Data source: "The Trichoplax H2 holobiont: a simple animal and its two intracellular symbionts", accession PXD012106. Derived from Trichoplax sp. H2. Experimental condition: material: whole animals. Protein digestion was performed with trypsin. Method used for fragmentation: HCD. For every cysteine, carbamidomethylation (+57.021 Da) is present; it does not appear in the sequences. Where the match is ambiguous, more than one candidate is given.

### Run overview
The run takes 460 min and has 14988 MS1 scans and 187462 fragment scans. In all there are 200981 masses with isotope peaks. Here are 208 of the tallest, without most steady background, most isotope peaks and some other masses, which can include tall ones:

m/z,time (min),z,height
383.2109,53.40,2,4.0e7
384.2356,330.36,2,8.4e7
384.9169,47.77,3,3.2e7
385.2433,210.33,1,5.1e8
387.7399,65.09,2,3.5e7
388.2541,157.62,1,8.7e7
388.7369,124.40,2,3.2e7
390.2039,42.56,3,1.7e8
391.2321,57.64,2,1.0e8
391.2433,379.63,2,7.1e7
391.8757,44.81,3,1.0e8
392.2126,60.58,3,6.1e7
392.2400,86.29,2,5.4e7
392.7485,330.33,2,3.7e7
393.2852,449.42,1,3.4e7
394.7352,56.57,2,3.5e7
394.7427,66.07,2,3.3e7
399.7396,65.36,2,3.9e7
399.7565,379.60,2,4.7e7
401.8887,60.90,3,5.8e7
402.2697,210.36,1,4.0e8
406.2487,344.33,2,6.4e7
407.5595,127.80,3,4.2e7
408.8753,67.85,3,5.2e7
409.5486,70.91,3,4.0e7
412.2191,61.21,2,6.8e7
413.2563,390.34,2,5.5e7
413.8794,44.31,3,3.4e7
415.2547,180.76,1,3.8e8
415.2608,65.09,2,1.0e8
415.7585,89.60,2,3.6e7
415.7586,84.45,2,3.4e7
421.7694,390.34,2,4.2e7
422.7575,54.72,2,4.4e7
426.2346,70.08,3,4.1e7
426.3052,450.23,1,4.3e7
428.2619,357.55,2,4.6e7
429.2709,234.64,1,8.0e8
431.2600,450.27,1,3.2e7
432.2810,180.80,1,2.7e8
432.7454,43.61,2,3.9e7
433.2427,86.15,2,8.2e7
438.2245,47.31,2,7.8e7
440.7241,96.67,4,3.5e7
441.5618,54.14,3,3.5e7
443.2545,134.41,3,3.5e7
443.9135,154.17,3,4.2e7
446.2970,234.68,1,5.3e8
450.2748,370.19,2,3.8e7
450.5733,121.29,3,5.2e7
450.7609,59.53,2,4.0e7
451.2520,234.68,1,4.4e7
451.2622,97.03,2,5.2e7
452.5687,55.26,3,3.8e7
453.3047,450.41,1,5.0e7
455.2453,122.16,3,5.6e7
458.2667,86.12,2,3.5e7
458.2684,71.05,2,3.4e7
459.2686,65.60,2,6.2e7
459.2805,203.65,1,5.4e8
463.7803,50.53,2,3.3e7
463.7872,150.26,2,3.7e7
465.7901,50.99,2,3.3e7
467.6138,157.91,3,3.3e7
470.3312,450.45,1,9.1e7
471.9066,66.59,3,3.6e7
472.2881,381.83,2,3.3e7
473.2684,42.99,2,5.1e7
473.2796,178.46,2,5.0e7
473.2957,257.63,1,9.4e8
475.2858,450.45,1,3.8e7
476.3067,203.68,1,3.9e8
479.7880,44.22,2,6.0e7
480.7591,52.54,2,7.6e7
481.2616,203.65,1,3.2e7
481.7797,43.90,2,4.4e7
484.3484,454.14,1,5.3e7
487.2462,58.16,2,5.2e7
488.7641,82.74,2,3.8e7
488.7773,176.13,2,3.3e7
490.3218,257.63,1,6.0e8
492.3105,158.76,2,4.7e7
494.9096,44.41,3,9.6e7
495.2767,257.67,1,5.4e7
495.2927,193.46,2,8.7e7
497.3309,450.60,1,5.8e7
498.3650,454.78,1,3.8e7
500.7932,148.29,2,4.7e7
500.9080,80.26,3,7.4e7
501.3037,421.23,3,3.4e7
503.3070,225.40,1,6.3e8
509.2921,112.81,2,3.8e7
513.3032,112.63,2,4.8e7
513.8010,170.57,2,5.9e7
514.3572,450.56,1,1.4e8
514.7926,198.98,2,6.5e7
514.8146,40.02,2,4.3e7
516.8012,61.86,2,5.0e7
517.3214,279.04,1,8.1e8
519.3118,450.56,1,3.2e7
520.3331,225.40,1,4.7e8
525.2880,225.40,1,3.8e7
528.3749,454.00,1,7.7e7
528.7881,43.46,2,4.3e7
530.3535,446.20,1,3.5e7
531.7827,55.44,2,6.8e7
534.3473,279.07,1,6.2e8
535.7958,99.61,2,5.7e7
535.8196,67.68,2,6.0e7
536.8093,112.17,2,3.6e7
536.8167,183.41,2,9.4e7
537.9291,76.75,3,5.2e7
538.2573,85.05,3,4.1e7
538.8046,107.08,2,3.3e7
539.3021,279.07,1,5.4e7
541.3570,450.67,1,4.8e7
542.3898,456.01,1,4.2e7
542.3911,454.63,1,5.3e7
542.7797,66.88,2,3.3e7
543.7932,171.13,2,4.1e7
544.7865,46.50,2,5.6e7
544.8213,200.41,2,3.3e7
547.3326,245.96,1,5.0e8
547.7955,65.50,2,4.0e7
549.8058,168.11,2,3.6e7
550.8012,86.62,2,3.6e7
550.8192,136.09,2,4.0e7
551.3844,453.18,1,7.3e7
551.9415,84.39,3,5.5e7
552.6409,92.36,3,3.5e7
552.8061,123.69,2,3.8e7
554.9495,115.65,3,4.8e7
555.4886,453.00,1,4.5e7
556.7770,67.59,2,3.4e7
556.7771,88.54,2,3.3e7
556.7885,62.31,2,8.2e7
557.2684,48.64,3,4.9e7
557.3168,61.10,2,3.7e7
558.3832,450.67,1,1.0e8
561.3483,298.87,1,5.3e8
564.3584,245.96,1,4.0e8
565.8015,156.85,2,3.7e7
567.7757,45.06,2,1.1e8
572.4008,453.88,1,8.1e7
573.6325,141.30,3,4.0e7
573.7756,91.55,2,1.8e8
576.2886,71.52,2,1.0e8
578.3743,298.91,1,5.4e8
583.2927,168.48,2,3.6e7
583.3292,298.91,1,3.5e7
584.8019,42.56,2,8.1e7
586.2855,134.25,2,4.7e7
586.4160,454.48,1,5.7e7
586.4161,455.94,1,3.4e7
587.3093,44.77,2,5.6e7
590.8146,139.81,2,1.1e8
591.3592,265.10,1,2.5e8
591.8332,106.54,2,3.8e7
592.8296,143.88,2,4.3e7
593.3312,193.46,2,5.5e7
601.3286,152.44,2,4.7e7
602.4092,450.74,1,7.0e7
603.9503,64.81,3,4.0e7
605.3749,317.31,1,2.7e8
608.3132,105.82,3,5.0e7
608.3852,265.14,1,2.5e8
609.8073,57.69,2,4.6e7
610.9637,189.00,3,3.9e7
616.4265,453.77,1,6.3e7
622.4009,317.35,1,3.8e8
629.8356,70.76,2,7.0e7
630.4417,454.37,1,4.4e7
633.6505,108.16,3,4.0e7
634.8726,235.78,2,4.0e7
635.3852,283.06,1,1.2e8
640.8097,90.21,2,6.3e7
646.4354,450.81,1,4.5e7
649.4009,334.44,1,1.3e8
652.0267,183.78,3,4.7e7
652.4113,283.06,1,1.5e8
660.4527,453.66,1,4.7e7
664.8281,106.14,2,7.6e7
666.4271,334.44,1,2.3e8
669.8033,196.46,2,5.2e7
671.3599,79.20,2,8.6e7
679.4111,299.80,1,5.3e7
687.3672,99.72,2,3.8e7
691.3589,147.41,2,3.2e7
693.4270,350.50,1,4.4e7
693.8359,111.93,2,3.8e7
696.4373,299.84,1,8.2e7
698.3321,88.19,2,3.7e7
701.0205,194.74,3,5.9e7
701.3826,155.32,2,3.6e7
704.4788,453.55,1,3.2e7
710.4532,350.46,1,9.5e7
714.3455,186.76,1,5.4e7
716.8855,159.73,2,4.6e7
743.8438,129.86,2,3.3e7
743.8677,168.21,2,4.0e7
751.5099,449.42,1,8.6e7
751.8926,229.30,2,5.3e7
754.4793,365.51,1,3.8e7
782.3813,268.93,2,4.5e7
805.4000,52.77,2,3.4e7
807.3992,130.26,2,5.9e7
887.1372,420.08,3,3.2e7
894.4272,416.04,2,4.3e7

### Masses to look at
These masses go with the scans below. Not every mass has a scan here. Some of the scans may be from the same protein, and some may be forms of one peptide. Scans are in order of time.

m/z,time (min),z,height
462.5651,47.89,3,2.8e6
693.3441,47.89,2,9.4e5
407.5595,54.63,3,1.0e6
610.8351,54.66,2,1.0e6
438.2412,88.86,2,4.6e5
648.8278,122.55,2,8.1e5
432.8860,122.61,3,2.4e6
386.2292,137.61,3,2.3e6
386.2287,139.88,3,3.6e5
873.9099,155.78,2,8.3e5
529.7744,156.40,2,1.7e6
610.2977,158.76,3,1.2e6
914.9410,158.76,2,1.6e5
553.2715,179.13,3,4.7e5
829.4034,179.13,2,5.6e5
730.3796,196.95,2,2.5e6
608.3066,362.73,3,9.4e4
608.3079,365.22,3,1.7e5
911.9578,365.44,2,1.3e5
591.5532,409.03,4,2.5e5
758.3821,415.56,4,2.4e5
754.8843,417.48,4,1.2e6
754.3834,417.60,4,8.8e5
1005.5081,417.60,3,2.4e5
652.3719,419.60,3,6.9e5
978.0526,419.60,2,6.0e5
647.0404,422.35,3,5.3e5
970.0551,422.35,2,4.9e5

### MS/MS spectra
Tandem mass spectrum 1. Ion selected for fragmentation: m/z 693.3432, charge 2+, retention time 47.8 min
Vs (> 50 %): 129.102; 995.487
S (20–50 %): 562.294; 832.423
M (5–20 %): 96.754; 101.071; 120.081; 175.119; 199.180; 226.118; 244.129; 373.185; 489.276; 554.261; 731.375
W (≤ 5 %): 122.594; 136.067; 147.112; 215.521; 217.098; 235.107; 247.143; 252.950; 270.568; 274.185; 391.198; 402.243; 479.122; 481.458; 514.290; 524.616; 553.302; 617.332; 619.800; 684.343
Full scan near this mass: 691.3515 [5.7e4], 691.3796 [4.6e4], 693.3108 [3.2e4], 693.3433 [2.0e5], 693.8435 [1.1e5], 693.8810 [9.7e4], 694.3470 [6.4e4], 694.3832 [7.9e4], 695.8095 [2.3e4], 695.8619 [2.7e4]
Labelled peaks: 101.071 -> Q immonium, 120.081 -> F immonium, 175.119 -> y1, 235.107 -> a2, 244.129 -> int. DK, 274.185 -> y2, 373.185 -> b3-18, 391.198 -> b3, 402.243 -> y3, 489.276 -> y4, 554.261 -> b4, 562.294 -> y9^2+, 617.332 -> y5, 619.800 -> y10^2+, 684.343 -> p-18^2+, 731.375 -> y6, 832.423 -> y7, 995.487 -> y8
Candidate sequences: {"FDKYTNQSQVR": "99%"}

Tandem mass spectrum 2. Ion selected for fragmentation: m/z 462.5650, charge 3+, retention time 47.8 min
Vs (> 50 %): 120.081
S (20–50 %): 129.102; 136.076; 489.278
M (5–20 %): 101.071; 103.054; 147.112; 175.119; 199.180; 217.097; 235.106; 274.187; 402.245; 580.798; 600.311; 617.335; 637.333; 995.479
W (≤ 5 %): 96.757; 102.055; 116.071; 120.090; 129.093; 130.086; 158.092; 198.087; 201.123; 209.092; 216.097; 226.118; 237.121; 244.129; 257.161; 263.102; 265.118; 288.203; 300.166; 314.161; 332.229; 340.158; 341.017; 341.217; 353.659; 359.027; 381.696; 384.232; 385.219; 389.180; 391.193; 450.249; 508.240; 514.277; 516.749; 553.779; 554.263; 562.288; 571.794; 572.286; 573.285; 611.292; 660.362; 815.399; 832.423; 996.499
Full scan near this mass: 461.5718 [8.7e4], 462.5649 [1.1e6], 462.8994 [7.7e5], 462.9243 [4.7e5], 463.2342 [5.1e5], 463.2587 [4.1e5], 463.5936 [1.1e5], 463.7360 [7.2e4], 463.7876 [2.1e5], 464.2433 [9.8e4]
The same neutral mass as scan 1, in a different charge state and at about the same time. Shared peaks include that scan's y1, y2, y3, y4, y5, y7, y8 and y9^2+.
Labelled peaks: 101.071 -> Q immonium, 120.081 -> F immonium, 136.076 -> Y immonium, 158.092 -> y1-17, 175.119 -> y1, 198.087 -> int. TN-18, 216.097 -> int. TN, 235.106 -> a2, 237.121 -> int. YT-28, 244.129 -> int. DK, 257.161 -> y2-17, 263.102 -> b2, 265.118 -> int. YT, 274.187 -> y2, 300.166 -> y5-18^2+, 384.232 -> y3-18, 385.219 -> y3-17, 391.193 -> b3, 402.245 -> y3, 489.278 -> y4, 508.240 -> int. DKYT, 553.779 -> y9-17^2+, 554.263 -> b4, 562.288 -> y9^2+, 600.311 -> y5-17, 611.292 -> y10-17^2+, 617.335 -> y5, 815.399 -> y7-17, 832.423 -> y7, 995.479 -> y8
Candidate sequences: {"FDKYTNQSQVR": "99%"}

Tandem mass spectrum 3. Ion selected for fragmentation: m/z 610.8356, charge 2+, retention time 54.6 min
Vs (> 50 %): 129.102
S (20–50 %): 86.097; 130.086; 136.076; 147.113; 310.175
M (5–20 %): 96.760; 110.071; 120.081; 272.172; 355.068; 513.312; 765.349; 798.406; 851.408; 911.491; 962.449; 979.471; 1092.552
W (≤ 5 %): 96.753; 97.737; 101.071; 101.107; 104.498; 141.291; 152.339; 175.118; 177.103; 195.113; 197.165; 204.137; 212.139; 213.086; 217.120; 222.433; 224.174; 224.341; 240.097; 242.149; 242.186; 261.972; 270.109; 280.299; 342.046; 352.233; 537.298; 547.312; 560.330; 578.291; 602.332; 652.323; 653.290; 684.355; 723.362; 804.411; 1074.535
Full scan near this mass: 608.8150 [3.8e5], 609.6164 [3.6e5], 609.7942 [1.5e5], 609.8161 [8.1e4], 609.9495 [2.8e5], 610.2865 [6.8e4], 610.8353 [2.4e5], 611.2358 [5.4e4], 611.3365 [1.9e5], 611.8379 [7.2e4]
Labelled peaks: 86.097 -> L/I immonium, 101.071 -> Q immonium, 101.107 -> a1, 129.102 -> y1-18, 130.086 -> y1-17, 136.076 -> Y immonium, 147.113 -> y1, 224.174 -> b2-18, 242.149 -> int. LQ, 242.186 -> b2, 310.175 -> y2, 352.233 -> b3-18, 537.298 -> y4, 602.332 -> p-17^2+, 652.323 -> y5, 684.355 -> b6, 723.362 -> y6, 798.406 -> b7, 851.408 -> y7, 911.491 -> b8, 962.449 -> y8-17, 979.471 -> y8, 1074.535 -> b9, 1092.552 -> y9
Candidate sequences: {"KLQQADNLYK": "99%"}

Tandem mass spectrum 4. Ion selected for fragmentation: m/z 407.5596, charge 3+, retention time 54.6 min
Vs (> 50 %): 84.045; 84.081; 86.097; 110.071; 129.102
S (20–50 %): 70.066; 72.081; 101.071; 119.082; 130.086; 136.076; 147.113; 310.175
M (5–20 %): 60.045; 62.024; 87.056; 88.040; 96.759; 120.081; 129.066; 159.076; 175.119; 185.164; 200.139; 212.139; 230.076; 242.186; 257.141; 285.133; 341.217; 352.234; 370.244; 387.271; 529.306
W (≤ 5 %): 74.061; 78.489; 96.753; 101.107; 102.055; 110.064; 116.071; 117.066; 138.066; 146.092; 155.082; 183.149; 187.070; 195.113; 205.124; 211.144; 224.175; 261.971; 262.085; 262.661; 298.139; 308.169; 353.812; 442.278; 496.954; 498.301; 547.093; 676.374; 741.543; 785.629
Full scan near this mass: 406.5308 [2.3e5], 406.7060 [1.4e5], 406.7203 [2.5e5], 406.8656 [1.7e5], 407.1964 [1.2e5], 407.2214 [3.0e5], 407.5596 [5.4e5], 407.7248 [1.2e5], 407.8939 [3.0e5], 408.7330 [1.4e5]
The same neutral mass as scan 3, in a different charge state and at about the same time. Recurring here: scan 3's b2, y1 and y2.
Labelled peaks: 74.061 -> y1^2+, 84.045 -> Q-17 immonium, 84.081 -> K-17 immonium, 86.097 -> L/I immonium, 87.056 -> N immonium, 88.040 -> D immonium, 101.071 -> Q immonium, 101.107 -> a1, 129.102 -> y1-18, 130.086 -> y1-17, 136.076 -> Y immonium, 147.113 -> y1, 224.175 -> b2-18, 242.186 -> b2, 310.175 -> y2, 352.234 -> b3-18, 370.244 -> b3, 498.301 -> b4
Candidate sequences: {"KLQQADNLYK": "95%"}

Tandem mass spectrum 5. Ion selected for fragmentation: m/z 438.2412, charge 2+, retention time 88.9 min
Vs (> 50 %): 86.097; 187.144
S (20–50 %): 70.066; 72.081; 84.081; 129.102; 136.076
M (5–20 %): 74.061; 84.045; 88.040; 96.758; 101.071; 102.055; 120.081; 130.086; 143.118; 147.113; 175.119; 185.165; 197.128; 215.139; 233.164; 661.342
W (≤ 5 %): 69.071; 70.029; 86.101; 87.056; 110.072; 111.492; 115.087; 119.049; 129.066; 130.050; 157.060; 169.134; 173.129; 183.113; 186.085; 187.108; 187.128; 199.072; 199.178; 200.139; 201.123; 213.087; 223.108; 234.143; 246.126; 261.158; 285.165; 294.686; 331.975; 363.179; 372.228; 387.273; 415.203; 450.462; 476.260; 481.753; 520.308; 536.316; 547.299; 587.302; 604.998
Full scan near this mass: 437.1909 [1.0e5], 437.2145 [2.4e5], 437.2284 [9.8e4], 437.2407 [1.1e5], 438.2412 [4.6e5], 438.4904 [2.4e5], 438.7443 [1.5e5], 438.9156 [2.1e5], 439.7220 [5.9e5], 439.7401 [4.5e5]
Labelled peaks: 74.061 -> a1, 86.097 -> L/I immonium, 87.056 -> N immonium, 175.119 -> y1, 187.144 -> a2, 197.128 -> b2-18, 215.139 -> b2, 363.179 -> y3, 476.260 -> y4, 547.299 -> y5, 661.342 -> y6
Candidate sequences: {"TINAIGMR": "70%"}

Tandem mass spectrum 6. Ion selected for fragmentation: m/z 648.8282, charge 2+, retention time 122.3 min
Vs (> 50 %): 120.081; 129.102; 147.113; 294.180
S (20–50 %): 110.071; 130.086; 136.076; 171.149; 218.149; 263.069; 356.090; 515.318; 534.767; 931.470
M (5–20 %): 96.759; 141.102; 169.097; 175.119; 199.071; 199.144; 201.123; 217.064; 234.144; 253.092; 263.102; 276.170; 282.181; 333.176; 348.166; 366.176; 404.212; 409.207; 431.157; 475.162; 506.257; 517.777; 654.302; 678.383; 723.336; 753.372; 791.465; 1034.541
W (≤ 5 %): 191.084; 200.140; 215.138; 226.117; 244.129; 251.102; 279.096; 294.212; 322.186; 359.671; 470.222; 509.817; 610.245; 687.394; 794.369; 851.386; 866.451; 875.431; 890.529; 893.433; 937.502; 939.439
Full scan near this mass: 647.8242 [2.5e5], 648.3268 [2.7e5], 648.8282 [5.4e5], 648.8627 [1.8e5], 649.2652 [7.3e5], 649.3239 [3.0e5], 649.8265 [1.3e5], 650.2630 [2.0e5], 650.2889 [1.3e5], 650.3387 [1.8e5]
Labelled peaks: 110.071 -> H immonium, 129.102 -> y1-18, 130.086 -> y1-17, 147.113 -> y1, 200.140 -> y2-18, 201.123 -> a2, 218.149 -> y2, 333.176 -> y3, 348.166 -> b3-18, 366.176 -> b3, 404.212 -> y4, 534.767 -> y10^2+, 610.245 -> b5, 723.336 -> b6, 794.369 -> b7, 875.431 -> b8-18, 893.433 -> b8, 931.470 -> y9
Candidate sequences: {"DIHDELAVADAK": "99%"}

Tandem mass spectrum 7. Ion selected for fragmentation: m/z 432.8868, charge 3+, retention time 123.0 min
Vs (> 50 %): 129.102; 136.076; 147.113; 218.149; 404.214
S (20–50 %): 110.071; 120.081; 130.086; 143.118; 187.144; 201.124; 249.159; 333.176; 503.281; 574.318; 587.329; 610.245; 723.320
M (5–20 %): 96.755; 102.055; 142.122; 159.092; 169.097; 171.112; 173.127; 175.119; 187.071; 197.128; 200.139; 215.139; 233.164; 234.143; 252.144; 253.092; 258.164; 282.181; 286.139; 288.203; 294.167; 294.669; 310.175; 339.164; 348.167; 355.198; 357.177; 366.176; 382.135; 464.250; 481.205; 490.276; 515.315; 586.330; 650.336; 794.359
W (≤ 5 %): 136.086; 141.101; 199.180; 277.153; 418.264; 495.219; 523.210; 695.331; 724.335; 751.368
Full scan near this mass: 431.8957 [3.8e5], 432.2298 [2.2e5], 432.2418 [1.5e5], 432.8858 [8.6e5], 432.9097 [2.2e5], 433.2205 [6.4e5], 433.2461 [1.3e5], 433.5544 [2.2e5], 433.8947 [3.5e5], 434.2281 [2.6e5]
Same neutral mass as scan 6, at another charge. Shared peaks include scan 6's b3, b5, b7, y1, y2, y3 and y4.
Labelled peaks: 102.055 -> E immonium, 110.071 -> H immonium, 129.102 -> y1-18, 130.086 -> y1-17, 143.118 -> int. AV-28, 147.113 -> y1, 171.112 -> int. AV, 187.071 -> int. AD, 200.139 -> y2-18, 201.124 -> a2, 218.149 -> y2, 252.144 -> y5^2+, 253.092 -> int. HD, 286.139 -> int. VAD, 333.176 -> y3, 348.167 -> b3-18, 357.177 -> int. AVAD, 366.176 -> b3, 382.135 -> int. HDE, 404.214 -> y4, 481.205 -> b4, 495.219 -> int. IHDE, 503.281 -> y5, 574.318 -> y6, 610.245 -> b5, 794.359 -> b7
Candidate sequences: {"DIHDELAVADAK": "99%"}

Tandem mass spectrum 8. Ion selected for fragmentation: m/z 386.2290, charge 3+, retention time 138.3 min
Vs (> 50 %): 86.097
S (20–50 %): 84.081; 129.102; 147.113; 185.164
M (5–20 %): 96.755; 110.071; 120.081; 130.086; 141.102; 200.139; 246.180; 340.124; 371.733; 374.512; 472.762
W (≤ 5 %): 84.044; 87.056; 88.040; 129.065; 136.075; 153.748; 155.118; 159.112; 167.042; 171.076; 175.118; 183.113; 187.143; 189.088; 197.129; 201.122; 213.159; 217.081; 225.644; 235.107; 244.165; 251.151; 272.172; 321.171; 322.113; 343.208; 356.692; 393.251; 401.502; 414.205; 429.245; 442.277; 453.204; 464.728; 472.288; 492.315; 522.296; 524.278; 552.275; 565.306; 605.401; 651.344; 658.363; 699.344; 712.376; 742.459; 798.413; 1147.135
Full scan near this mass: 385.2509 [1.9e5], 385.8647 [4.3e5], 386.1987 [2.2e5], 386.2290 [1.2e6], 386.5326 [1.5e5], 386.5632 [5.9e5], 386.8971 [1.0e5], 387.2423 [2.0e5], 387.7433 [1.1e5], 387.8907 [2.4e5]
Labelled peaks: 84.081 -> K-17 immonium, 86.097 -> L/I immonium, 88.040 -> D immonium, 110.071 -> H immonium, 120.081 -> F immonium, 129.102 -> y1-18, 130.086 -> y1-17, 147.113 -> y1, 185.164 -> a2, 197.129 -> y3^2+, 213.159 -> b2, 246.180 -> y2, 251.151 -> int. HL, 322.113 -> int. SDH-18, 340.124 -> int. SDH, 371.733 -> y6^2+, 393.251 -> y3, 429.245 -> y7^2+, 472.762 -> y8^2+, 492.315 -> y4, 522.296 -> y9^2+, 524.278 -> a5, 552.275 -> b5, 605.401 -> y5, 742.459 -> y6
Candidate sequences: {"IVSDHLVFVK": "99%"}

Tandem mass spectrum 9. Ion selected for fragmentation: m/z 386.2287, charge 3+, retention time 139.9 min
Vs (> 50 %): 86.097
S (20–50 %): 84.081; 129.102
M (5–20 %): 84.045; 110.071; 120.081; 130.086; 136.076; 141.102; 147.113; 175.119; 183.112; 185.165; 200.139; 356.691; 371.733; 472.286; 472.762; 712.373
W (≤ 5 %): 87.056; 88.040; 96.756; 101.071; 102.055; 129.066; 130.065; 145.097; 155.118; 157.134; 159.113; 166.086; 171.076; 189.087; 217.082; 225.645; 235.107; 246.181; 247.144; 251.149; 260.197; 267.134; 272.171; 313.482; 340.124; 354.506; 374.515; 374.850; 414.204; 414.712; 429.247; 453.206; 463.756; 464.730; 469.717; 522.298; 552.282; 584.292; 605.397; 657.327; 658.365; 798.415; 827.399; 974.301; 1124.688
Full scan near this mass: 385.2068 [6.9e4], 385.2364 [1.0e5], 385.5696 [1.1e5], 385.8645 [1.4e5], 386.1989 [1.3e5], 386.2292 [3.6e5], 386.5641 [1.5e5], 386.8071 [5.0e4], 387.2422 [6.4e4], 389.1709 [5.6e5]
Same precursor as scan 8, but 2 min later. Shared peaks include that scan's b5, y1, y2, y5, y6^2+, y7^2+, y8^2+ and y9^2+.
Labelled peaks: 84.081 -> K-17 immonium, 86.097 -> L/I immonium, 88.040 -> D immonium, 110.071 -> H immonium, 120.081 -> F immonium, 129.102 -> y1-18, 130.086 -> y1-17, 147.113 -> y1, 185.165 -> a2, 246.181 -> y2, 247.144 -> int. VF, 251.149 -> int. HL, 340.124 -> int. SDH, 371.733 -> y6^2+, 429.247 -> y7^2+, 453.206 -> int. SDHL, 463.756 -> y8-18^2+, 472.762 -> y8^2+, 522.298 -> y9^2+, 552.282 -> b5, 605.397 -> y5
Candidate sequences: {"IVSDHLVFVK": "99%"}

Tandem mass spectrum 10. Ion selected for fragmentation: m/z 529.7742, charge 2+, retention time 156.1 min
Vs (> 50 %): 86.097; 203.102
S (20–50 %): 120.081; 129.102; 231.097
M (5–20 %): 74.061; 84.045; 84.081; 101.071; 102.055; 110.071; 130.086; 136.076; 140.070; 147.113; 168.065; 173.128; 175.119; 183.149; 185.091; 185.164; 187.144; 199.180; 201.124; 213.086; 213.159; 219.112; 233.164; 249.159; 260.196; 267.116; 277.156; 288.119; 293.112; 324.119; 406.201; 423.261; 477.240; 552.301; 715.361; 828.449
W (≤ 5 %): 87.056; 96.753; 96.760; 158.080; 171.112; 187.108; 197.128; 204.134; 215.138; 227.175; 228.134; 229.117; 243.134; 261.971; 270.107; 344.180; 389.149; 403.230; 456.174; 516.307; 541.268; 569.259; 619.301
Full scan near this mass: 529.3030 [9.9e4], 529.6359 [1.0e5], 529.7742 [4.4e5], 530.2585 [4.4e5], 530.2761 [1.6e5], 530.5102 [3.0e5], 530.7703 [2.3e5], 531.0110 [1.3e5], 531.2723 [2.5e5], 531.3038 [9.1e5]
Labelled peaks: 74.061 -> a1, 84.045 -> E-18 immonium, 84.081 -> K-17 immonium, 86.097 -> L/I immonium, 102.055 -> E immonium, 129.102 -> y1-18, 130.086 -> y1-17, 136.076 -> Y immonium, 147.113 -> y1, 203.102 -> a2, 213.086 -> b2-18, 215.138 -> int. EL-28, 231.097 -> b2, 243.134 -> int. EL, 249.159 -> int. LY-28, 260.196 -> y2, 277.156 -> int. LY, 293.112 -> int. YE, 344.180 -> b3, 423.261 -> y3, 456.174 -> int. YEY, 552.301 -> y4, 569.259 -> int. LYEY, 715.361 -> y5, 828.449 -> y6
Candidate sequences: {"TELYEYIK": "99%"}

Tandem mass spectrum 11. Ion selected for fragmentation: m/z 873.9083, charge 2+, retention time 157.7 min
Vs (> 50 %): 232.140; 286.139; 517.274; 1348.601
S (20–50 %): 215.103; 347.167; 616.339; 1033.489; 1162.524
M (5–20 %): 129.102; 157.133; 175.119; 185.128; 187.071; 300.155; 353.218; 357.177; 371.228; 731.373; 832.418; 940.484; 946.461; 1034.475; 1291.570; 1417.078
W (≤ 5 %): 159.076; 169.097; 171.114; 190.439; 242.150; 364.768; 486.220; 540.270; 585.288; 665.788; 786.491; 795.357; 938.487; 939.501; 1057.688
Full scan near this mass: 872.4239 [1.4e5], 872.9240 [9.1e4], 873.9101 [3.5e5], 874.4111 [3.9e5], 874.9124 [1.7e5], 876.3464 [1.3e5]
Labelled peaks: 157.133 -> int. AL-28, 159.076 -> int. DA-28, 171.114 -> int. LG, 175.119 -> y1, 185.128 -> int. AL, 187.071 -> int. DA, 215.103 -> b2, 232.140 -> y2, 242.150 -> int. ALG, 286.139 -> b3, 300.155 -> int. DAL, 347.167 -> y3, 357.177 -> int. DALG, 517.274 -> y5, 585.288 -> b6, 616.339 -> y6, 665.788 -> y13-18^2+, 731.373 -> y7, 832.418 -> y8, 946.461 -> y9, 1033.489 -> y10, 1162.524 -> y11, 1291.570 -> y12, 1348.601 -> y13
Candidate sequences: {"VDALGEESNTDVGIDGR": "99%"}

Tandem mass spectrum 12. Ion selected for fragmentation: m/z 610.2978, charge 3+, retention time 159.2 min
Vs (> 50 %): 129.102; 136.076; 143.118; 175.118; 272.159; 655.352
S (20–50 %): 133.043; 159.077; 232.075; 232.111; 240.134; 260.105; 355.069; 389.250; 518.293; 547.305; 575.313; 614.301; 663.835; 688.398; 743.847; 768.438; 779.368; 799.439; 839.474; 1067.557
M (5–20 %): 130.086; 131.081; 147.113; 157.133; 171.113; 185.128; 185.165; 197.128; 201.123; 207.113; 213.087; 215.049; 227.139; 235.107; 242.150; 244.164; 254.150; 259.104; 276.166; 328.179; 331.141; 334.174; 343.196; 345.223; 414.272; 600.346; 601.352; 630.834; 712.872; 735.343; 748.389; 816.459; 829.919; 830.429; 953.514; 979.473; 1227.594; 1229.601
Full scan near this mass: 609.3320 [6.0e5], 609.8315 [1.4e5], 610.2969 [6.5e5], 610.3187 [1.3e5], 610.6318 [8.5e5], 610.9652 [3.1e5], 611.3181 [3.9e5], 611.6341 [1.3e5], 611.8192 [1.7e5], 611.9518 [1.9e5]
Labelled peaks: 131.081 -> a2, 133.043 -> C(cam) immonium, 143.118 -> int. GI-28, 157.133 -> int. IA-28, 159.077 -> b2, 171.113 -> int. GI, 175.118 -> y1, 185.128 -> int. IA, 232.075 -> int. AC, 232.111 -> int. CV-28, 242.150 -> int. GIA, 244.164 -> a3, 254.150 -> b3-18, 260.105 -> int. CV, 272.159 -> b3, 276.166 -> y2, 328.179 -> y5^2+, 331.141 -> int. ACV, 343.196 -> b4, 389.250 -> y3, 518.293 -> y4, 614.301 -> y10^2+, 655.352 -> y5, 663.835 -> y11^2+, 735.343 -> y12-17^2+, 743.847 -> y12^2+, 768.438 -> y6, 779.368 -> y13^2+, 839.474 -> y7, 953.514 -> y8, 1067.557 -> y9, 1227.594 -> y10
Candidate sequences: {"TGIACVCNNAIHELTR": "99%"}

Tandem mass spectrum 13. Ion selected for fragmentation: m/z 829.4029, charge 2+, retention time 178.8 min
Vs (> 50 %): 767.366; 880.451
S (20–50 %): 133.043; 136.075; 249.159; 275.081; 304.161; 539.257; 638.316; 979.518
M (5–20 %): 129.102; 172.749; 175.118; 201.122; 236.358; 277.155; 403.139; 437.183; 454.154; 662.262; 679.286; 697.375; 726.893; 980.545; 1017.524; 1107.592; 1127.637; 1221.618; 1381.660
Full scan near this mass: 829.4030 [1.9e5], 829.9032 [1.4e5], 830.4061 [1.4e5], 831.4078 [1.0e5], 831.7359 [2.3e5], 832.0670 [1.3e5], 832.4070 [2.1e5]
Labelled peaks: 133.043 -> C(cam) immonium, 136.075 -> Y immonium, 175.118 -> y1, 249.159 -> a2, 275.081 -> int. CN, 277.155 -> b2, 403.139 -> int. CNQ, 437.183 -> b3, 539.257 -> y4, 638.316 -> y5, 662.262 -> b5-17, 679.286 -> b5, 767.366 -> y6, 880.451 -> y7, 979.518 -> y8, 1107.592 -> y9, 1221.618 -> y10, 1381.660 -> y11
Candidate sequences: {"YLCNQVIEVSNYR": "99%"}

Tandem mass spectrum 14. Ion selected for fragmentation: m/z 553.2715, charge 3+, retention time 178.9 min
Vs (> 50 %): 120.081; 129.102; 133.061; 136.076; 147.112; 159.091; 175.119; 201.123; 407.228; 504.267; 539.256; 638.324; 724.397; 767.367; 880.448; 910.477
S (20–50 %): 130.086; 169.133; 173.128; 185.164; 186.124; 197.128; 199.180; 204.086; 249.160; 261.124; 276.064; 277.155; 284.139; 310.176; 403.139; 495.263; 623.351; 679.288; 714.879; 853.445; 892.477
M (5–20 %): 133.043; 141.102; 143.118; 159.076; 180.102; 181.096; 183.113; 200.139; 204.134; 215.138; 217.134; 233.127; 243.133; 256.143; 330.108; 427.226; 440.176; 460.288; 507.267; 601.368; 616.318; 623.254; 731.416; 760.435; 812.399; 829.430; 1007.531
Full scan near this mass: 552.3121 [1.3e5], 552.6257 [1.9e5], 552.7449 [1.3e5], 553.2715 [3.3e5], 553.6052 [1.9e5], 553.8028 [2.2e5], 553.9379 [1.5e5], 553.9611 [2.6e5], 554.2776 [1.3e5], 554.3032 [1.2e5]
Same neutral mass as scan 13, at another charge and at about the same time. Shared peaks include that scan's b2, b5, y1, y4, y5, y6 and y7.
Labelled peaks: 133.043 -> C(cam) immonium, 136.076 -> Y immonium, 175.119 -> y1, 249.160 -> a2, 261.124 -> y4-18^2+, 277.155 -> b2, 403.139 -> int. CNQ, 539.256 -> y4, 638.324 -> y5, 679.288 -> b5, 767.367 -> y6, 880.448 -> y7
Candidate sequences: {"YLCNQVIEVSNYR": "99%"}

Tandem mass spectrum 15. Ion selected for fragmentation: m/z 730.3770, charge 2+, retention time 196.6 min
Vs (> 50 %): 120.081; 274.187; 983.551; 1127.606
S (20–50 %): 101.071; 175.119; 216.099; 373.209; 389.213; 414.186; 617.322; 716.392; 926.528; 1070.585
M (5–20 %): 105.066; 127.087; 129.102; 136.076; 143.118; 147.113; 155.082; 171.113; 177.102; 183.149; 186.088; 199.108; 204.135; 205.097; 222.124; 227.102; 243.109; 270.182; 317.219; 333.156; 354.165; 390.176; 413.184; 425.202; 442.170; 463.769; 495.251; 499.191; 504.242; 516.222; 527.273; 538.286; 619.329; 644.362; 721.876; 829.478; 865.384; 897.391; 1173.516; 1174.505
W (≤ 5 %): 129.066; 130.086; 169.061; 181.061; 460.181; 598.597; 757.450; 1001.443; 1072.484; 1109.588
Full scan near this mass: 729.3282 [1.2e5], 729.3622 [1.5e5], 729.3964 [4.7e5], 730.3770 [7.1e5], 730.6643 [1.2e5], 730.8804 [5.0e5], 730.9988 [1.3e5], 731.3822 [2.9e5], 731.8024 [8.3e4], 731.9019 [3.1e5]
Labelled peaks: 101.071 -> Q immonium, 129.102 -> y1-18, 130.086 -> y1-17, 147.113 -> y1, 216.099 -> b2, 373.209 -> y3, 644.362 -> y6, 757.450 -> y7
Candidate sequences: {"SQMNELITGLPEK": "90%"}

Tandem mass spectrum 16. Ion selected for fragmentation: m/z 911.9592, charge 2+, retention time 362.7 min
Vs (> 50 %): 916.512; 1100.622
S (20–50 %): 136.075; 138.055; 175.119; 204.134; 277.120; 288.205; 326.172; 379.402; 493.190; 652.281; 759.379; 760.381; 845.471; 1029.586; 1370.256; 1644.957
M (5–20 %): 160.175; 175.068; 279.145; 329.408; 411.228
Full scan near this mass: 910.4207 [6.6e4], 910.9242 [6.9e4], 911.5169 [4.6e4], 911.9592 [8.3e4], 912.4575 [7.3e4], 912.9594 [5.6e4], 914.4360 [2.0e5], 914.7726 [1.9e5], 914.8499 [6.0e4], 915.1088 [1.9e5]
Labelled peaks: 204.134 -> y2, 277.120 -> b2, 493.190 -> b4, 845.471 -> y9, 916.512 -> y10, 1029.586 -> y11, 1100.622 -> y12
Candidate sequences: {"FEDTTEALAAATAVVEGK": "90%"}

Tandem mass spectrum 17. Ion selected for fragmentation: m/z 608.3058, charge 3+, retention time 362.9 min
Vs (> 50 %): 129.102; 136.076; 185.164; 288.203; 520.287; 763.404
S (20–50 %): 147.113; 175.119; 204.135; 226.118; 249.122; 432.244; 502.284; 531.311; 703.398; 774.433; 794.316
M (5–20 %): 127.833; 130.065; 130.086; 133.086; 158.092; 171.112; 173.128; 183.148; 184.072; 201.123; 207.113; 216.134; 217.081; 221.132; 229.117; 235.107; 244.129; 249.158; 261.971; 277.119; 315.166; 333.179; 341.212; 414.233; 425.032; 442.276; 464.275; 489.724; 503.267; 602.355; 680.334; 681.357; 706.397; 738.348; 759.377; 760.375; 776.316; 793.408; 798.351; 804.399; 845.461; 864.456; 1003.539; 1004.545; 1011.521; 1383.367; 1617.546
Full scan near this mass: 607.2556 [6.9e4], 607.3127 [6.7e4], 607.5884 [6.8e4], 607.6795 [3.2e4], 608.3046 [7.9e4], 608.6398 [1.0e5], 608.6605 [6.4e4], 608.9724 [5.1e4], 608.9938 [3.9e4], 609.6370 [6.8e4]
The same neutral mass as scan 16, in a different charge state and at about the same time. Recurring here: scan 16's b2, y2 and y9.
Labelled peaks: 129.102 -> y1-18, 130.086 -> y1-17, 147.113 -> y1, 204.135 -> y2, 226.118 -> int. AAT-18, 244.129 -> int. AAT, 249.122 -> a2, 277.119 -> b2, 315.166 -> y3-18, 333.179 -> y3, 414.233 -> y4-18, 432.244 -> y4, 531.311 -> y5, 602.355 -> y6, 703.398 -> y7, 774.433 -> y8, 776.316 -> b7-18, 794.316 -> b7, 845.461 -> y9
Candidate sequences: {"FEDTTEALAAATAVVEGK": "99%"}

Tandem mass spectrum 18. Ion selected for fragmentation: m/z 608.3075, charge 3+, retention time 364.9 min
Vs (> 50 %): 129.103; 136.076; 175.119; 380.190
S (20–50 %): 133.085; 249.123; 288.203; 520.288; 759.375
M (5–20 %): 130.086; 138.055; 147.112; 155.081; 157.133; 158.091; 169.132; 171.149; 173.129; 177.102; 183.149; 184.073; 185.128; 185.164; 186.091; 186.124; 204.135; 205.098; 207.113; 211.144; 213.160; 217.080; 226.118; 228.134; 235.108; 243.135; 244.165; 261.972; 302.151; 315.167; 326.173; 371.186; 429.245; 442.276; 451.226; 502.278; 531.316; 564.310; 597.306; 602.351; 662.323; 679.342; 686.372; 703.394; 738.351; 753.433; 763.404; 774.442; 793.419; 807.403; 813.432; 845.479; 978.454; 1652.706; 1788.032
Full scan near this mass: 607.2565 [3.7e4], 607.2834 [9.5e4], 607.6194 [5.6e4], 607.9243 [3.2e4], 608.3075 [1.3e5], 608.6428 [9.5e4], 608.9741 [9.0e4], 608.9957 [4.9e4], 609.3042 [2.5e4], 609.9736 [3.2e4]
Same precursor as scan 17, but 2 min later. Recurring here: that scan's y1, y2, y5, y6, y7, y8 and y9.
Labelled peaks: 129.103 -> y1-18, 130.086 -> y1-17, 147.112 -> y1, 186.124 -> y2-18, 204.135 -> y2, 249.123 -> a2, 315.167 -> y3-18, 531.316 -> y5, 602.351 -> y6, 686.372 -> y7-17, 703.394 -> y7, 774.442 -> y8, 845.479 -> y9, 978.454 -> b9
Candidate sequences: {"FEDTTEALAAATAVVEGK": "90%"}

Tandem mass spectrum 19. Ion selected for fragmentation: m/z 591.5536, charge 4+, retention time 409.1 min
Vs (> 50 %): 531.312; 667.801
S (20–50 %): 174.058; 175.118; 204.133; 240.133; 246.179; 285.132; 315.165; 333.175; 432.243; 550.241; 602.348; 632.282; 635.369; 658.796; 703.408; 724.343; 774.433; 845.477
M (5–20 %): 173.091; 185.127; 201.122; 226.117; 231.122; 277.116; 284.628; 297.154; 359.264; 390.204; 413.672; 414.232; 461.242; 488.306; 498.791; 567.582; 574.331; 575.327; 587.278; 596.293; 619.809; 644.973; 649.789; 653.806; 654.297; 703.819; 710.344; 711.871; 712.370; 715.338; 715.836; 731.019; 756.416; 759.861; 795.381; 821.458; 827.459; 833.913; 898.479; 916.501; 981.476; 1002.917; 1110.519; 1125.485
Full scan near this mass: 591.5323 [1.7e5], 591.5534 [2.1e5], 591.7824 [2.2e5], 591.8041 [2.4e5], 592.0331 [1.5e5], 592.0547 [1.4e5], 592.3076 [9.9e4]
Relative to scan 16, this peptide measures about 540.28 Da heavier. The peaks in common include that scan's y2, y9 and y10.
Labelled peaks: 173.091 -> int. AT, 185.127 -> int. AL, 204.133 -> y2, 277.116 -> int. FE, 285.132 -> b2, 315.165 -> y3-18, 333.175 -> y3, 414.232 -> y4-18, 432.243 -> y4, 531.312 -> y5, 602.348 -> y6, 632.282 -> b10^2+, 658.796 -> b11-18^2+, 667.801 -> b11^2+, 715.338 -> b12-18^2+, 715.836 -> b12-17^2+, 724.343 -> b12^2+, 756.416 -> y8-18, 759.861 -> b13^2+, 774.433 -> y8, 795.381 -> b14^2+, 827.459 -> y9-18, 845.477 -> y9, 916.501 -> y10
Candidate sequences: {"HFQKFEDTTEALAAATAVVEGK": "99%"}

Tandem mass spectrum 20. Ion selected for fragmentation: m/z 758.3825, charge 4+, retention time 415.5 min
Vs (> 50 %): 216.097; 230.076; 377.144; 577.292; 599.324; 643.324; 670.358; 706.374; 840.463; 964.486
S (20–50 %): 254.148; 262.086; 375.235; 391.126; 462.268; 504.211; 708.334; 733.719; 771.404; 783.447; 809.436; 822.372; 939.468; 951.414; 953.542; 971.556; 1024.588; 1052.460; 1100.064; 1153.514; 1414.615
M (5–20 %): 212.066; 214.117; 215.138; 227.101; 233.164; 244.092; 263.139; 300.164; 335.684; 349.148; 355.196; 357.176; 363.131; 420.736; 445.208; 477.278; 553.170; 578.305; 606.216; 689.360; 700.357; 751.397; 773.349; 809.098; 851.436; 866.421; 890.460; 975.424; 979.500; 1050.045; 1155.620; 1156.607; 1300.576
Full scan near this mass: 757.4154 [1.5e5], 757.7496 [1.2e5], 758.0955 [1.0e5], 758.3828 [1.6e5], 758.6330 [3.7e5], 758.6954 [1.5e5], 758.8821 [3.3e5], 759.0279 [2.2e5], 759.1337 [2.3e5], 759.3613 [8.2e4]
Labelled peaks: 215.138 -> int. IT, 216.097 -> b2, 227.101 -> int. PE, 244.092 -> int. NE, 262.086 -> int. M(ox)N, 300.164 -> y5^2+, 335.684 -> y6^2+, 355.196 -> int. PEK, 357.176 -> int. NEL, 363.131 -> b3, 375.235 -> y3, 391.126 -> int. M(ox)NE, 420.736 -> y8^2+, 462.268 -> y4, 477.278 -> y9^2+, 504.211 -> int. M(ox)NEL, 599.324 -> y5, 606.216 -> b5, 643.324 -> y18^3+, 670.358 -> y6, 733.719 -> y21^3+, 771.404 -> y22^3+, 783.447 -> y7, 809.098 -> y23^3+, 840.463 -> y8, 851.436 -> y16^2+, 953.542 -> y9, 964.486 -> y18^2+, 1024.588 -> y10, 1100.064 -> y21^2+, 1155.620 -> y11, 1156.607 -> y22^2+
Candidate sequences: {"SQM(ox)NELITGLPEKEMSAMALGLAHSLSR": "99%"}

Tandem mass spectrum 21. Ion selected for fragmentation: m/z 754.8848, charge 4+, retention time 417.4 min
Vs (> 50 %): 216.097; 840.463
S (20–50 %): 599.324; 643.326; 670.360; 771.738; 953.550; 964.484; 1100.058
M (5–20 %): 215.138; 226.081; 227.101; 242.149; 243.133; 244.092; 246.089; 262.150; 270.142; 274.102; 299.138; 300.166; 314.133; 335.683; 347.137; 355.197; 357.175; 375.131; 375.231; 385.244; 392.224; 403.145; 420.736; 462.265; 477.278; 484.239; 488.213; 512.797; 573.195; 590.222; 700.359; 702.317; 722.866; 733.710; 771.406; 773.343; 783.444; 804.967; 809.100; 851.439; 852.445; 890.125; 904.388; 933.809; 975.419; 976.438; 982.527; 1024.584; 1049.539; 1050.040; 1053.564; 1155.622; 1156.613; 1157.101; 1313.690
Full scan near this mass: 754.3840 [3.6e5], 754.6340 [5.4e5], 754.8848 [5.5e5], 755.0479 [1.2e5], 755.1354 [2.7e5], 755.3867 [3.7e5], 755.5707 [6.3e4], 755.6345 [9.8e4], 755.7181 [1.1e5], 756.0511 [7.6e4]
Labelled peaks: 215.138 -> int. IT, 216.097 -> b2, 226.081 -> int. NE-18, 227.101 -> int. PE, 242.149 -> int. ALG, 243.133 -> int. EL, 244.092 -> int. NE, 246.089 -> int. MN, 262.150 -> y2, 300.166 -> y5^2+, 335.683 -> y6^2+, 347.137 -> b3, 355.197 -> int. PEK, 357.175 -> int. NEL, 375.131 -> int. MNE, 375.231 -> y3, 385.244 -> int. LITG, 392.224 -> y7^2+, 420.736 -> y8^2+, 462.265 -> y4, 477.278 -> y9^2+, 484.239 -> int. PEKE, 488.213 -> int. MNEL, 512.797 -> y10^2+, 573.195 -> b5-17, 590.222 -> b5, 599.324 -> y5, 643.326 -> y18^3+, 670.360 -> y6, 722.866 -> y14^2+, 733.710 -> y21^3+, 771.406 -> y22^3+, 771.738 -> y22^3+ 13C, 783.444 -> y7, 809.100 -> y23^3+, 840.463 -> y8, 851.439 -> y16^2+, 890.125 -> y25^3+, 933.809 -> y26^3+, 953.550 -> y9, 964.484 -> y18^2+, 1024.584 -> y10, 1049.539 -> y20^2+, 1050.040 -> y20^2+ 13C, 1100.058 -> y21^2+, 1155.622 -> y11, 1156.613 -> y22^2+, 1313.690 -> y13
Candidate sequences: {"SQMNELITGLPEKEMSAMALGLAHSLSR picked at isotope +2": "99%"}

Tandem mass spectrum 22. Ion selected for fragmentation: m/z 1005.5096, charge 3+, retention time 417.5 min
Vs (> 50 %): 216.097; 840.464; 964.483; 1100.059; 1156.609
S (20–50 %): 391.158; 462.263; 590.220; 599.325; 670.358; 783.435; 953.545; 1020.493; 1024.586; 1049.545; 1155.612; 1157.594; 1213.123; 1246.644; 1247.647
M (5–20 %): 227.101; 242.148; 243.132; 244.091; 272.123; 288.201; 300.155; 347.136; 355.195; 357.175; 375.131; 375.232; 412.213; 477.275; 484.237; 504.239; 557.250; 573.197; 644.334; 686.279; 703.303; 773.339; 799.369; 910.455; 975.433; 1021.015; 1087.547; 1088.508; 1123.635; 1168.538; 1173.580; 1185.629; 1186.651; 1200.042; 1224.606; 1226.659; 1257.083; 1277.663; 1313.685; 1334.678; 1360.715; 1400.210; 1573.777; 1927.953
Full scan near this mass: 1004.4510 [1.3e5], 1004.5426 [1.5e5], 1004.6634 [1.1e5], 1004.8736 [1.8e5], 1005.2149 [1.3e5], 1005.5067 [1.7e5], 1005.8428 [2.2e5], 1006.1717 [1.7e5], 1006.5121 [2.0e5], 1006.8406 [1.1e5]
Relative to scan 20, this peptide measures about 15.99 Da lighter. Recurring here: that scan's y8, y9, y9^2+, y10, y11, y18^2+, y21^2+ and y22^2+. Shifted by that mass: scan 20's b3 to 347.136, b5 to 590.220.
Labelled peaks: 216.097 -> b2, 227.101 -> int. PE, 242.148 -> int. ALG, 243.132 -> int. EL, 244.091 -> int. NE, 347.136 -> b3, 355.195 -> int. PEK, 357.175 -> int. NEL, 375.131 -> int. MNE, 375.232 -> y3, 462.263 -> y4, 477.275 -> y9^2+, 484.237 -> int. PEKE, 573.197 -> b5-17, 590.220 -> b5, 599.325 -> y5, 670.358 -> y6, 686.279 -> b6-17, 703.303 -> b6, 783.435 -> y7, 799.369 -> b7-17, 840.464 -> y8, 953.545 -> y9, 964.483 -> y18^2+, 1021.015 -> y19^2+, 1024.586 -> y10, 1049.545 -> y20^2+, 1087.547 -> b10, 1100.059 -> y21^2+, 1155.612 -> y11, 1156.609 -> y22^2+, 1213.123 -> y23^2+, 1226.659 -> y12, 1277.663 -> y24^2+, 1313.685 -> y13, 1334.678 -> y25^2+, 1400.210 -> y26^2+, 1573.777 -> y15, 1927.953 -> y18
Candidate sequences: {"SQMNELITGLPEKEMSAMALGLAHSLSR": "99%"}

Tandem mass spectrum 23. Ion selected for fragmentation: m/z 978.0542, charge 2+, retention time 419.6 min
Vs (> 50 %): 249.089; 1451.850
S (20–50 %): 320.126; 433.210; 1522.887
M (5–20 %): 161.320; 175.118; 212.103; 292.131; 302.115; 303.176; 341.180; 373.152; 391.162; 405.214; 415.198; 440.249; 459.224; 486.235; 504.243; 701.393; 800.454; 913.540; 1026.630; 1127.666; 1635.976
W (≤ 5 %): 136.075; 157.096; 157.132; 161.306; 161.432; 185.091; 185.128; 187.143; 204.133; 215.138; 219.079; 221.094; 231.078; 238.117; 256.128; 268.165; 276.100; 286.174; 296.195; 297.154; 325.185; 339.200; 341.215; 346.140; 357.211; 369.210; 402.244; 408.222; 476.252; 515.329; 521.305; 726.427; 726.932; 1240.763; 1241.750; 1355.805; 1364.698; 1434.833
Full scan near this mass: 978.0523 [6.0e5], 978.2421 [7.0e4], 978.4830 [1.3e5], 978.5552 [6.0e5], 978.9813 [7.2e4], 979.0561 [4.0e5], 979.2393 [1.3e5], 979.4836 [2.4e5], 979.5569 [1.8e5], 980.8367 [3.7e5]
Labelled peaks: 157.096 -> int. VG, 157.132 -> int. AI-28, 175.118 -> y1, 185.091 -> b2-64, 185.128 -> int. AI, 187.143 -> int. LT-28, 212.103 -> int. PN, 215.138 -> int. LT, 221.094 -> a2, 231.078 -> b2-18, 249.089 -> b2, 256.128 -> b3-64, 268.165 -> int. TAI-18, 286.174 -> int. TAI, 292.131 -> a3, 302.115 -> b3-18, 303.176 -> y3, 320.126 -> b3, 325.185 -> int. PNL, 341.215 -> int. LVGA, 357.211 -> int. TAIA, 369.210 -> b4-64, 402.244 -> y4, 405.214 -> a4, 415.198 -> b4-18, 433.210 -> b4, 440.249 -> b5-64, 476.252 -> a5, 486.235 -> b5-18, 504.243 -> b5, 515.329 -> y5, 701.393 -> y7, 726.427 -> y14^2+, 726.932 -> y14^2+ 13C, 800.454 -> y8, 913.540 -> y9, 1026.630 -> y10, 1127.666 -> y11, 1240.763 -> y12, 1434.833 -> y14-17, 1451.850 -> y14, 1522.887 -> y15, 1635.976 -> y16
Candidate sequences: {"M(ox)TAIAPNLTLLVGELVGAR": "99%"}

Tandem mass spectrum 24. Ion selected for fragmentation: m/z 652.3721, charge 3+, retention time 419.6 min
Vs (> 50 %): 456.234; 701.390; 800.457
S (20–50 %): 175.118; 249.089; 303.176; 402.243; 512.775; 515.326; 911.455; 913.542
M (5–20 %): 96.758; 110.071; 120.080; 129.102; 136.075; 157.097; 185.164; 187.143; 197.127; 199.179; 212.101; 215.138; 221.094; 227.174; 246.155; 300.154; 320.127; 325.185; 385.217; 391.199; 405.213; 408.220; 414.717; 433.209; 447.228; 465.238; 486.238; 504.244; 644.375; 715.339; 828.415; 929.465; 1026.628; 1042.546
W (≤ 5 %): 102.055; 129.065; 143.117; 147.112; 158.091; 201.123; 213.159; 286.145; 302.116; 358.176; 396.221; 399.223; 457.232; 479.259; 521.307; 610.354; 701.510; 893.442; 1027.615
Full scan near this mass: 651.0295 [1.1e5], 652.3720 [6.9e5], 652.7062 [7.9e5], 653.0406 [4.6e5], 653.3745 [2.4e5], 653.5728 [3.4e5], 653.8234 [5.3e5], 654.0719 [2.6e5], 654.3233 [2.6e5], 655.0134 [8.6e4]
Same neutral mass as scan 23, in a different charge state and at about the same time. The peaks in common include scan 23's y1, y3, y4, y5, y7, y8, y9 and y10.
Labelled peaks: 102.055 -> E immonium, 129.065 -> int. GA, 129.102 -> int. VG-28, 157.097 -> int. VG, 158.091 -> y1-17, 175.118 -> y1, 185.164 -> int. LV-28, 187.143 -> int. LT-28, 197.127 -> int. LT-18, 199.179 -> int. LL-28, 212.101 -> int. PN, 213.159 -> int. LV, 215.138 -> int. LT, 221.094 -> a2, 227.174 -> int. LL, 246.155 -> y2, 249.089 -> b2, 300.154 -> int. GEL, 302.116 -> b3-18, 303.176 -> y3, 320.127 -> b3, 325.185 -> int. PNL, 385.217 -> y4-17, 396.221 -> int. IAPN, 399.223 -> int. LVGE, 402.243 -> y4, 405.213 -> a4, 433.209 -> b4, 486.238 -> b5-18, 504.244 -> b5, 515.326 -> y5, 644.375 -> y6, 701.390 -> y7, 715.339 -> b7, 800.457 -> y8, 911.455 -> b9-18, 913.542 -> y9, 929.465 -> b9, 1026.628 -> y10, 1042.546 -> b10
Candidate sequences: {"M(ox)TAIAPNLTLLVGELVGAR": "99%"}

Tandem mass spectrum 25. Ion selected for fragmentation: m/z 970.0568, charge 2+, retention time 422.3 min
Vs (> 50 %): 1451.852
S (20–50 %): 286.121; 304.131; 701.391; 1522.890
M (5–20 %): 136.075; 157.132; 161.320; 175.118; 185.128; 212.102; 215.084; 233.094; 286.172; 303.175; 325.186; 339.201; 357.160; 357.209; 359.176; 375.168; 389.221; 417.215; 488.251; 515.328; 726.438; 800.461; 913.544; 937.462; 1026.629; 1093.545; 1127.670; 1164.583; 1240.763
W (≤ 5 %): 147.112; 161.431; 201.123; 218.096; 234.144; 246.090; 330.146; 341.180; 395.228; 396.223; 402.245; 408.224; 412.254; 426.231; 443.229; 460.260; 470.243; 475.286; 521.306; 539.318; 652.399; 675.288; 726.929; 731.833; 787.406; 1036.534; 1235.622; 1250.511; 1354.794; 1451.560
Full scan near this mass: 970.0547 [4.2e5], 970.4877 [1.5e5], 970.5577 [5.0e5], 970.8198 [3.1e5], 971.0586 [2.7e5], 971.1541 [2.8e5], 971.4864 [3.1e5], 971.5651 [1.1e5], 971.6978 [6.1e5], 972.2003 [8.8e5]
Relative to scan 23, this peptide measures about 15.99 Da lighter. Shared peaks include that scan's y7, y8, y9, y10, y11, y12, y14 and y15. Moved by the same mass: that scan's b2 to 233.094, b3 to 304.131, b4 to 417.215, b5 to 488.251.
Labelled peaks: 157.132 -> int. AI-28, 175.118 -> y1, 185.128 -> int. AI, 212.102 -> int. PN, 215.084 -> b2-18, 233.094 -> b2, 286.121 -> b3-18, 303.175 -> y3, 304.131 -> b3, 325.186 -> int. PNL, 389.221 -> a4, 396.223 -> int. IAPN, 402.245 -> y4, 417.215 -> b4, 426.231 -> int. PNLT, 460.260 -> a5, 470.243 -> b5-18, 488.251 -> b5, 515.328 -> y5, 539.318 -> int. PNLTL, 652.399 -> int. PNLTLL, 701.391 -> y7, 800.461 -> y8, 913.544 -> y9, 1026.629 -> y10, 1127.670 -> y11, 1240.763 -> y12, 1354.794 -> y13, 1451.852 -> y14, 1522.890 -> y15
Candidate sequences: {"MTAIAPNLTLLVGELVGAR": "99%"}

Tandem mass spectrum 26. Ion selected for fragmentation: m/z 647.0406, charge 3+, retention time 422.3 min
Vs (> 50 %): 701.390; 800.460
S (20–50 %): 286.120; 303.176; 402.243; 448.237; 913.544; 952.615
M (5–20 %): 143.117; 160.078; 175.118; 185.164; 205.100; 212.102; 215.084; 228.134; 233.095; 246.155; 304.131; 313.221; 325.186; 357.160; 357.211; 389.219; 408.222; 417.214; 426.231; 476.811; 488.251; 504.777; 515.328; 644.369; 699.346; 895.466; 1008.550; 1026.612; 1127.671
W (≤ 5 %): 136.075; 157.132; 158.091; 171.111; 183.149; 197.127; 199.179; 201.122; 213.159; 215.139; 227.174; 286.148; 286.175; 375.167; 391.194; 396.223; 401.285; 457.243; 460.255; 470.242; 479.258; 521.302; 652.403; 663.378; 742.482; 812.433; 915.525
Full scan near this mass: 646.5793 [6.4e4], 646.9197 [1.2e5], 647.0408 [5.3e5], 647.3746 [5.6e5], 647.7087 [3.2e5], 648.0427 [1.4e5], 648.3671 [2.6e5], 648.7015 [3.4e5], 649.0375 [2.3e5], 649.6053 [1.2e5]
Same neutral mass as scan 25, in a different charge state and at about the same time. Shared peaks include that scan's y1, y3, y4, y5, y7, y8, y9 and y11.
Labelled peaks: 158.091 -> y1-17, 175.118 -> y1, 185.164 -> int. LV-28, 197.127 -> int. LT-18, 199.179 -> int. LL-28, 205.100 -> a2, 212.102 -> int. PN, 213.159 -> int. LV, 215.084 -> b2-18, 215.139 -> int. LT, 227.174 -> int. LL, 228.134 -> int. NL, 233.095 -> b2, 246.155 -> y2, 286.120 -> b3-18, 286.148 -> y3-17, 286.175 -> int. TAI, 303.176 -> y3, 304.131 -> b3, 325.186 -> int. PNL, 357.211 -> int. TAIA, 389.219 -> a4, 396.223 -> int. IAPN, 402.243 -> y4, 417.214 -> b4, 426.231 -> int. PNLT, 460.255 -> a5, 470.242 -> b5-18, 488.251 -> b5, 515.328 -> y5, 644.369 -> y6, 652.403 -> int. PNLTLL, 699.346 -> b7, 701.390 -> y7, 800.460 -> y8, 812.433 -> b8, 895.466 -> b9-18, 913.544 -> y9, 1008.550 -> b10-18, 1127.671 -> y11
Candidate sequences: {"MTAIAPNLTLLVGELVGAR": "99%"}

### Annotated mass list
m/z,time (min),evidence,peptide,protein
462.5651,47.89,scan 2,FDKYTNQSQVR,Nucleolar protein 58 (B3S885)
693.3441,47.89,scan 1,FDKYTNQSQVR,Nucleolar protein 58 (B3S885)
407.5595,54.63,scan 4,KLQQADNLYK,Nucleolar protein 58 (B3S885)
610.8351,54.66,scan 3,KLQQADNLYK,Nucleolar protein 58 (B3S885)
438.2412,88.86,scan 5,TINAIGMR (uncertain),"Nucleolar protein 58 (B3S885), if the peptide is right"
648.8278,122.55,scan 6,DIHDELAVADAK,Nucleolar protein 58 (B3S885)
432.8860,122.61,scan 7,DIHDELAVADAK,Nucleolar protein 58 (B3S885)
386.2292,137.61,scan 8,IVSDHLVFVK,Nucleolar protein 58 (B3S885)
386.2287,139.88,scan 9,IVSDHLVFVK,Nucleolar protein 58 (B3S885)
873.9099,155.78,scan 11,VDALGEESNTDVGIDGR,Nucleolar protein 58 (B3S885)
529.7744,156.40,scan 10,TELYEYIK,Nucleolar protein 58 (B3S885)
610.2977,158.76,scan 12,TGIACVCNNAIHELTR,Nucleolar protein 58 (B3S885)
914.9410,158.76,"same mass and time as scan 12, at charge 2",TGIACVCNNAIHELTR,Nucleolar protein 58 (B3S885)
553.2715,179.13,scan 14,YLCNQVIEVSNYR,Nucleolar protein 58 (B3S885)
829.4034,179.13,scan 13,YLCNQVIEVSNYR,Nucleolar protein 58 (B3S885)
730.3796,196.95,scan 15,SQMNELITGLPEK,Nucleolar protein 58 (B3S885)
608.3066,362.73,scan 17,FEDTTEALAAATAVVEGK,Nucleolar protein 58 (B3S885)
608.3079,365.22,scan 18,FEDTTEALAAATAVVEGK,Nucleolar protein 58 (B3S885)
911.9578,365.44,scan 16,FEDTTEALAAATAVVEGK,Nucleolar protein 58 (B3S885)
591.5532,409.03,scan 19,HFQKFEDTTEALAAATAVVEGK,Nucleolar protein 58 (B3S885)
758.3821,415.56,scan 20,SQM(ox)NELITGLPEKEMSAMALGLAHSLSR,Nucleolar protein 58 (B3S885)
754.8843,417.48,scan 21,SQMNELITGLPEKEMSAMALGLAHSLSR picked at isotope +2,Nucleolar protein 58 (B3S885)
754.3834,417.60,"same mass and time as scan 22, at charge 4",SQMNELITGLPEKEMSAMALGLAHSLSR,Nucleolar protein 58 (B3S885)
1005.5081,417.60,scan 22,SQMNELITGLPEKEMSAMALGLAHSLSR,Nucleolar protein 58 (B3S885)
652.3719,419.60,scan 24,M(ox)TAIAPNLTLLVGELVGAR,Nucleolar protein 58 (B3S885)
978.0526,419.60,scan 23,M(ox)TAIAPNLTLLVGELVGAR,Nucleolar protein 58 (B3S885)
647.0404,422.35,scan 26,MTAIAPNLTLLVGELVGAR,Nucleolar protein 58 (B3S885)
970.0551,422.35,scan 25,MTAIAPNLTLLVGELVGAR,Nucleolar protein 58 (B3S885)

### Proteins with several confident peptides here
- Scans 1, 2, 3, 4, 6, 7, 8, 9, 10, 11, 12, 13, 14, 15, 16, 17, 18, 19, 20, 21, 22, 23, 24, 25 and 26: 13 peptides of Nucleolar protein 58 (TRIADDRAFT_30778, B3S885, Trichoplax adhaerens). These scans cover residues 21-30, 46-67, 83-94, 103-118, 122-149, 198-207, 257-277, 280-298, 373-389 and 417-427 of its 464 residues. Scan 5 may belong here too.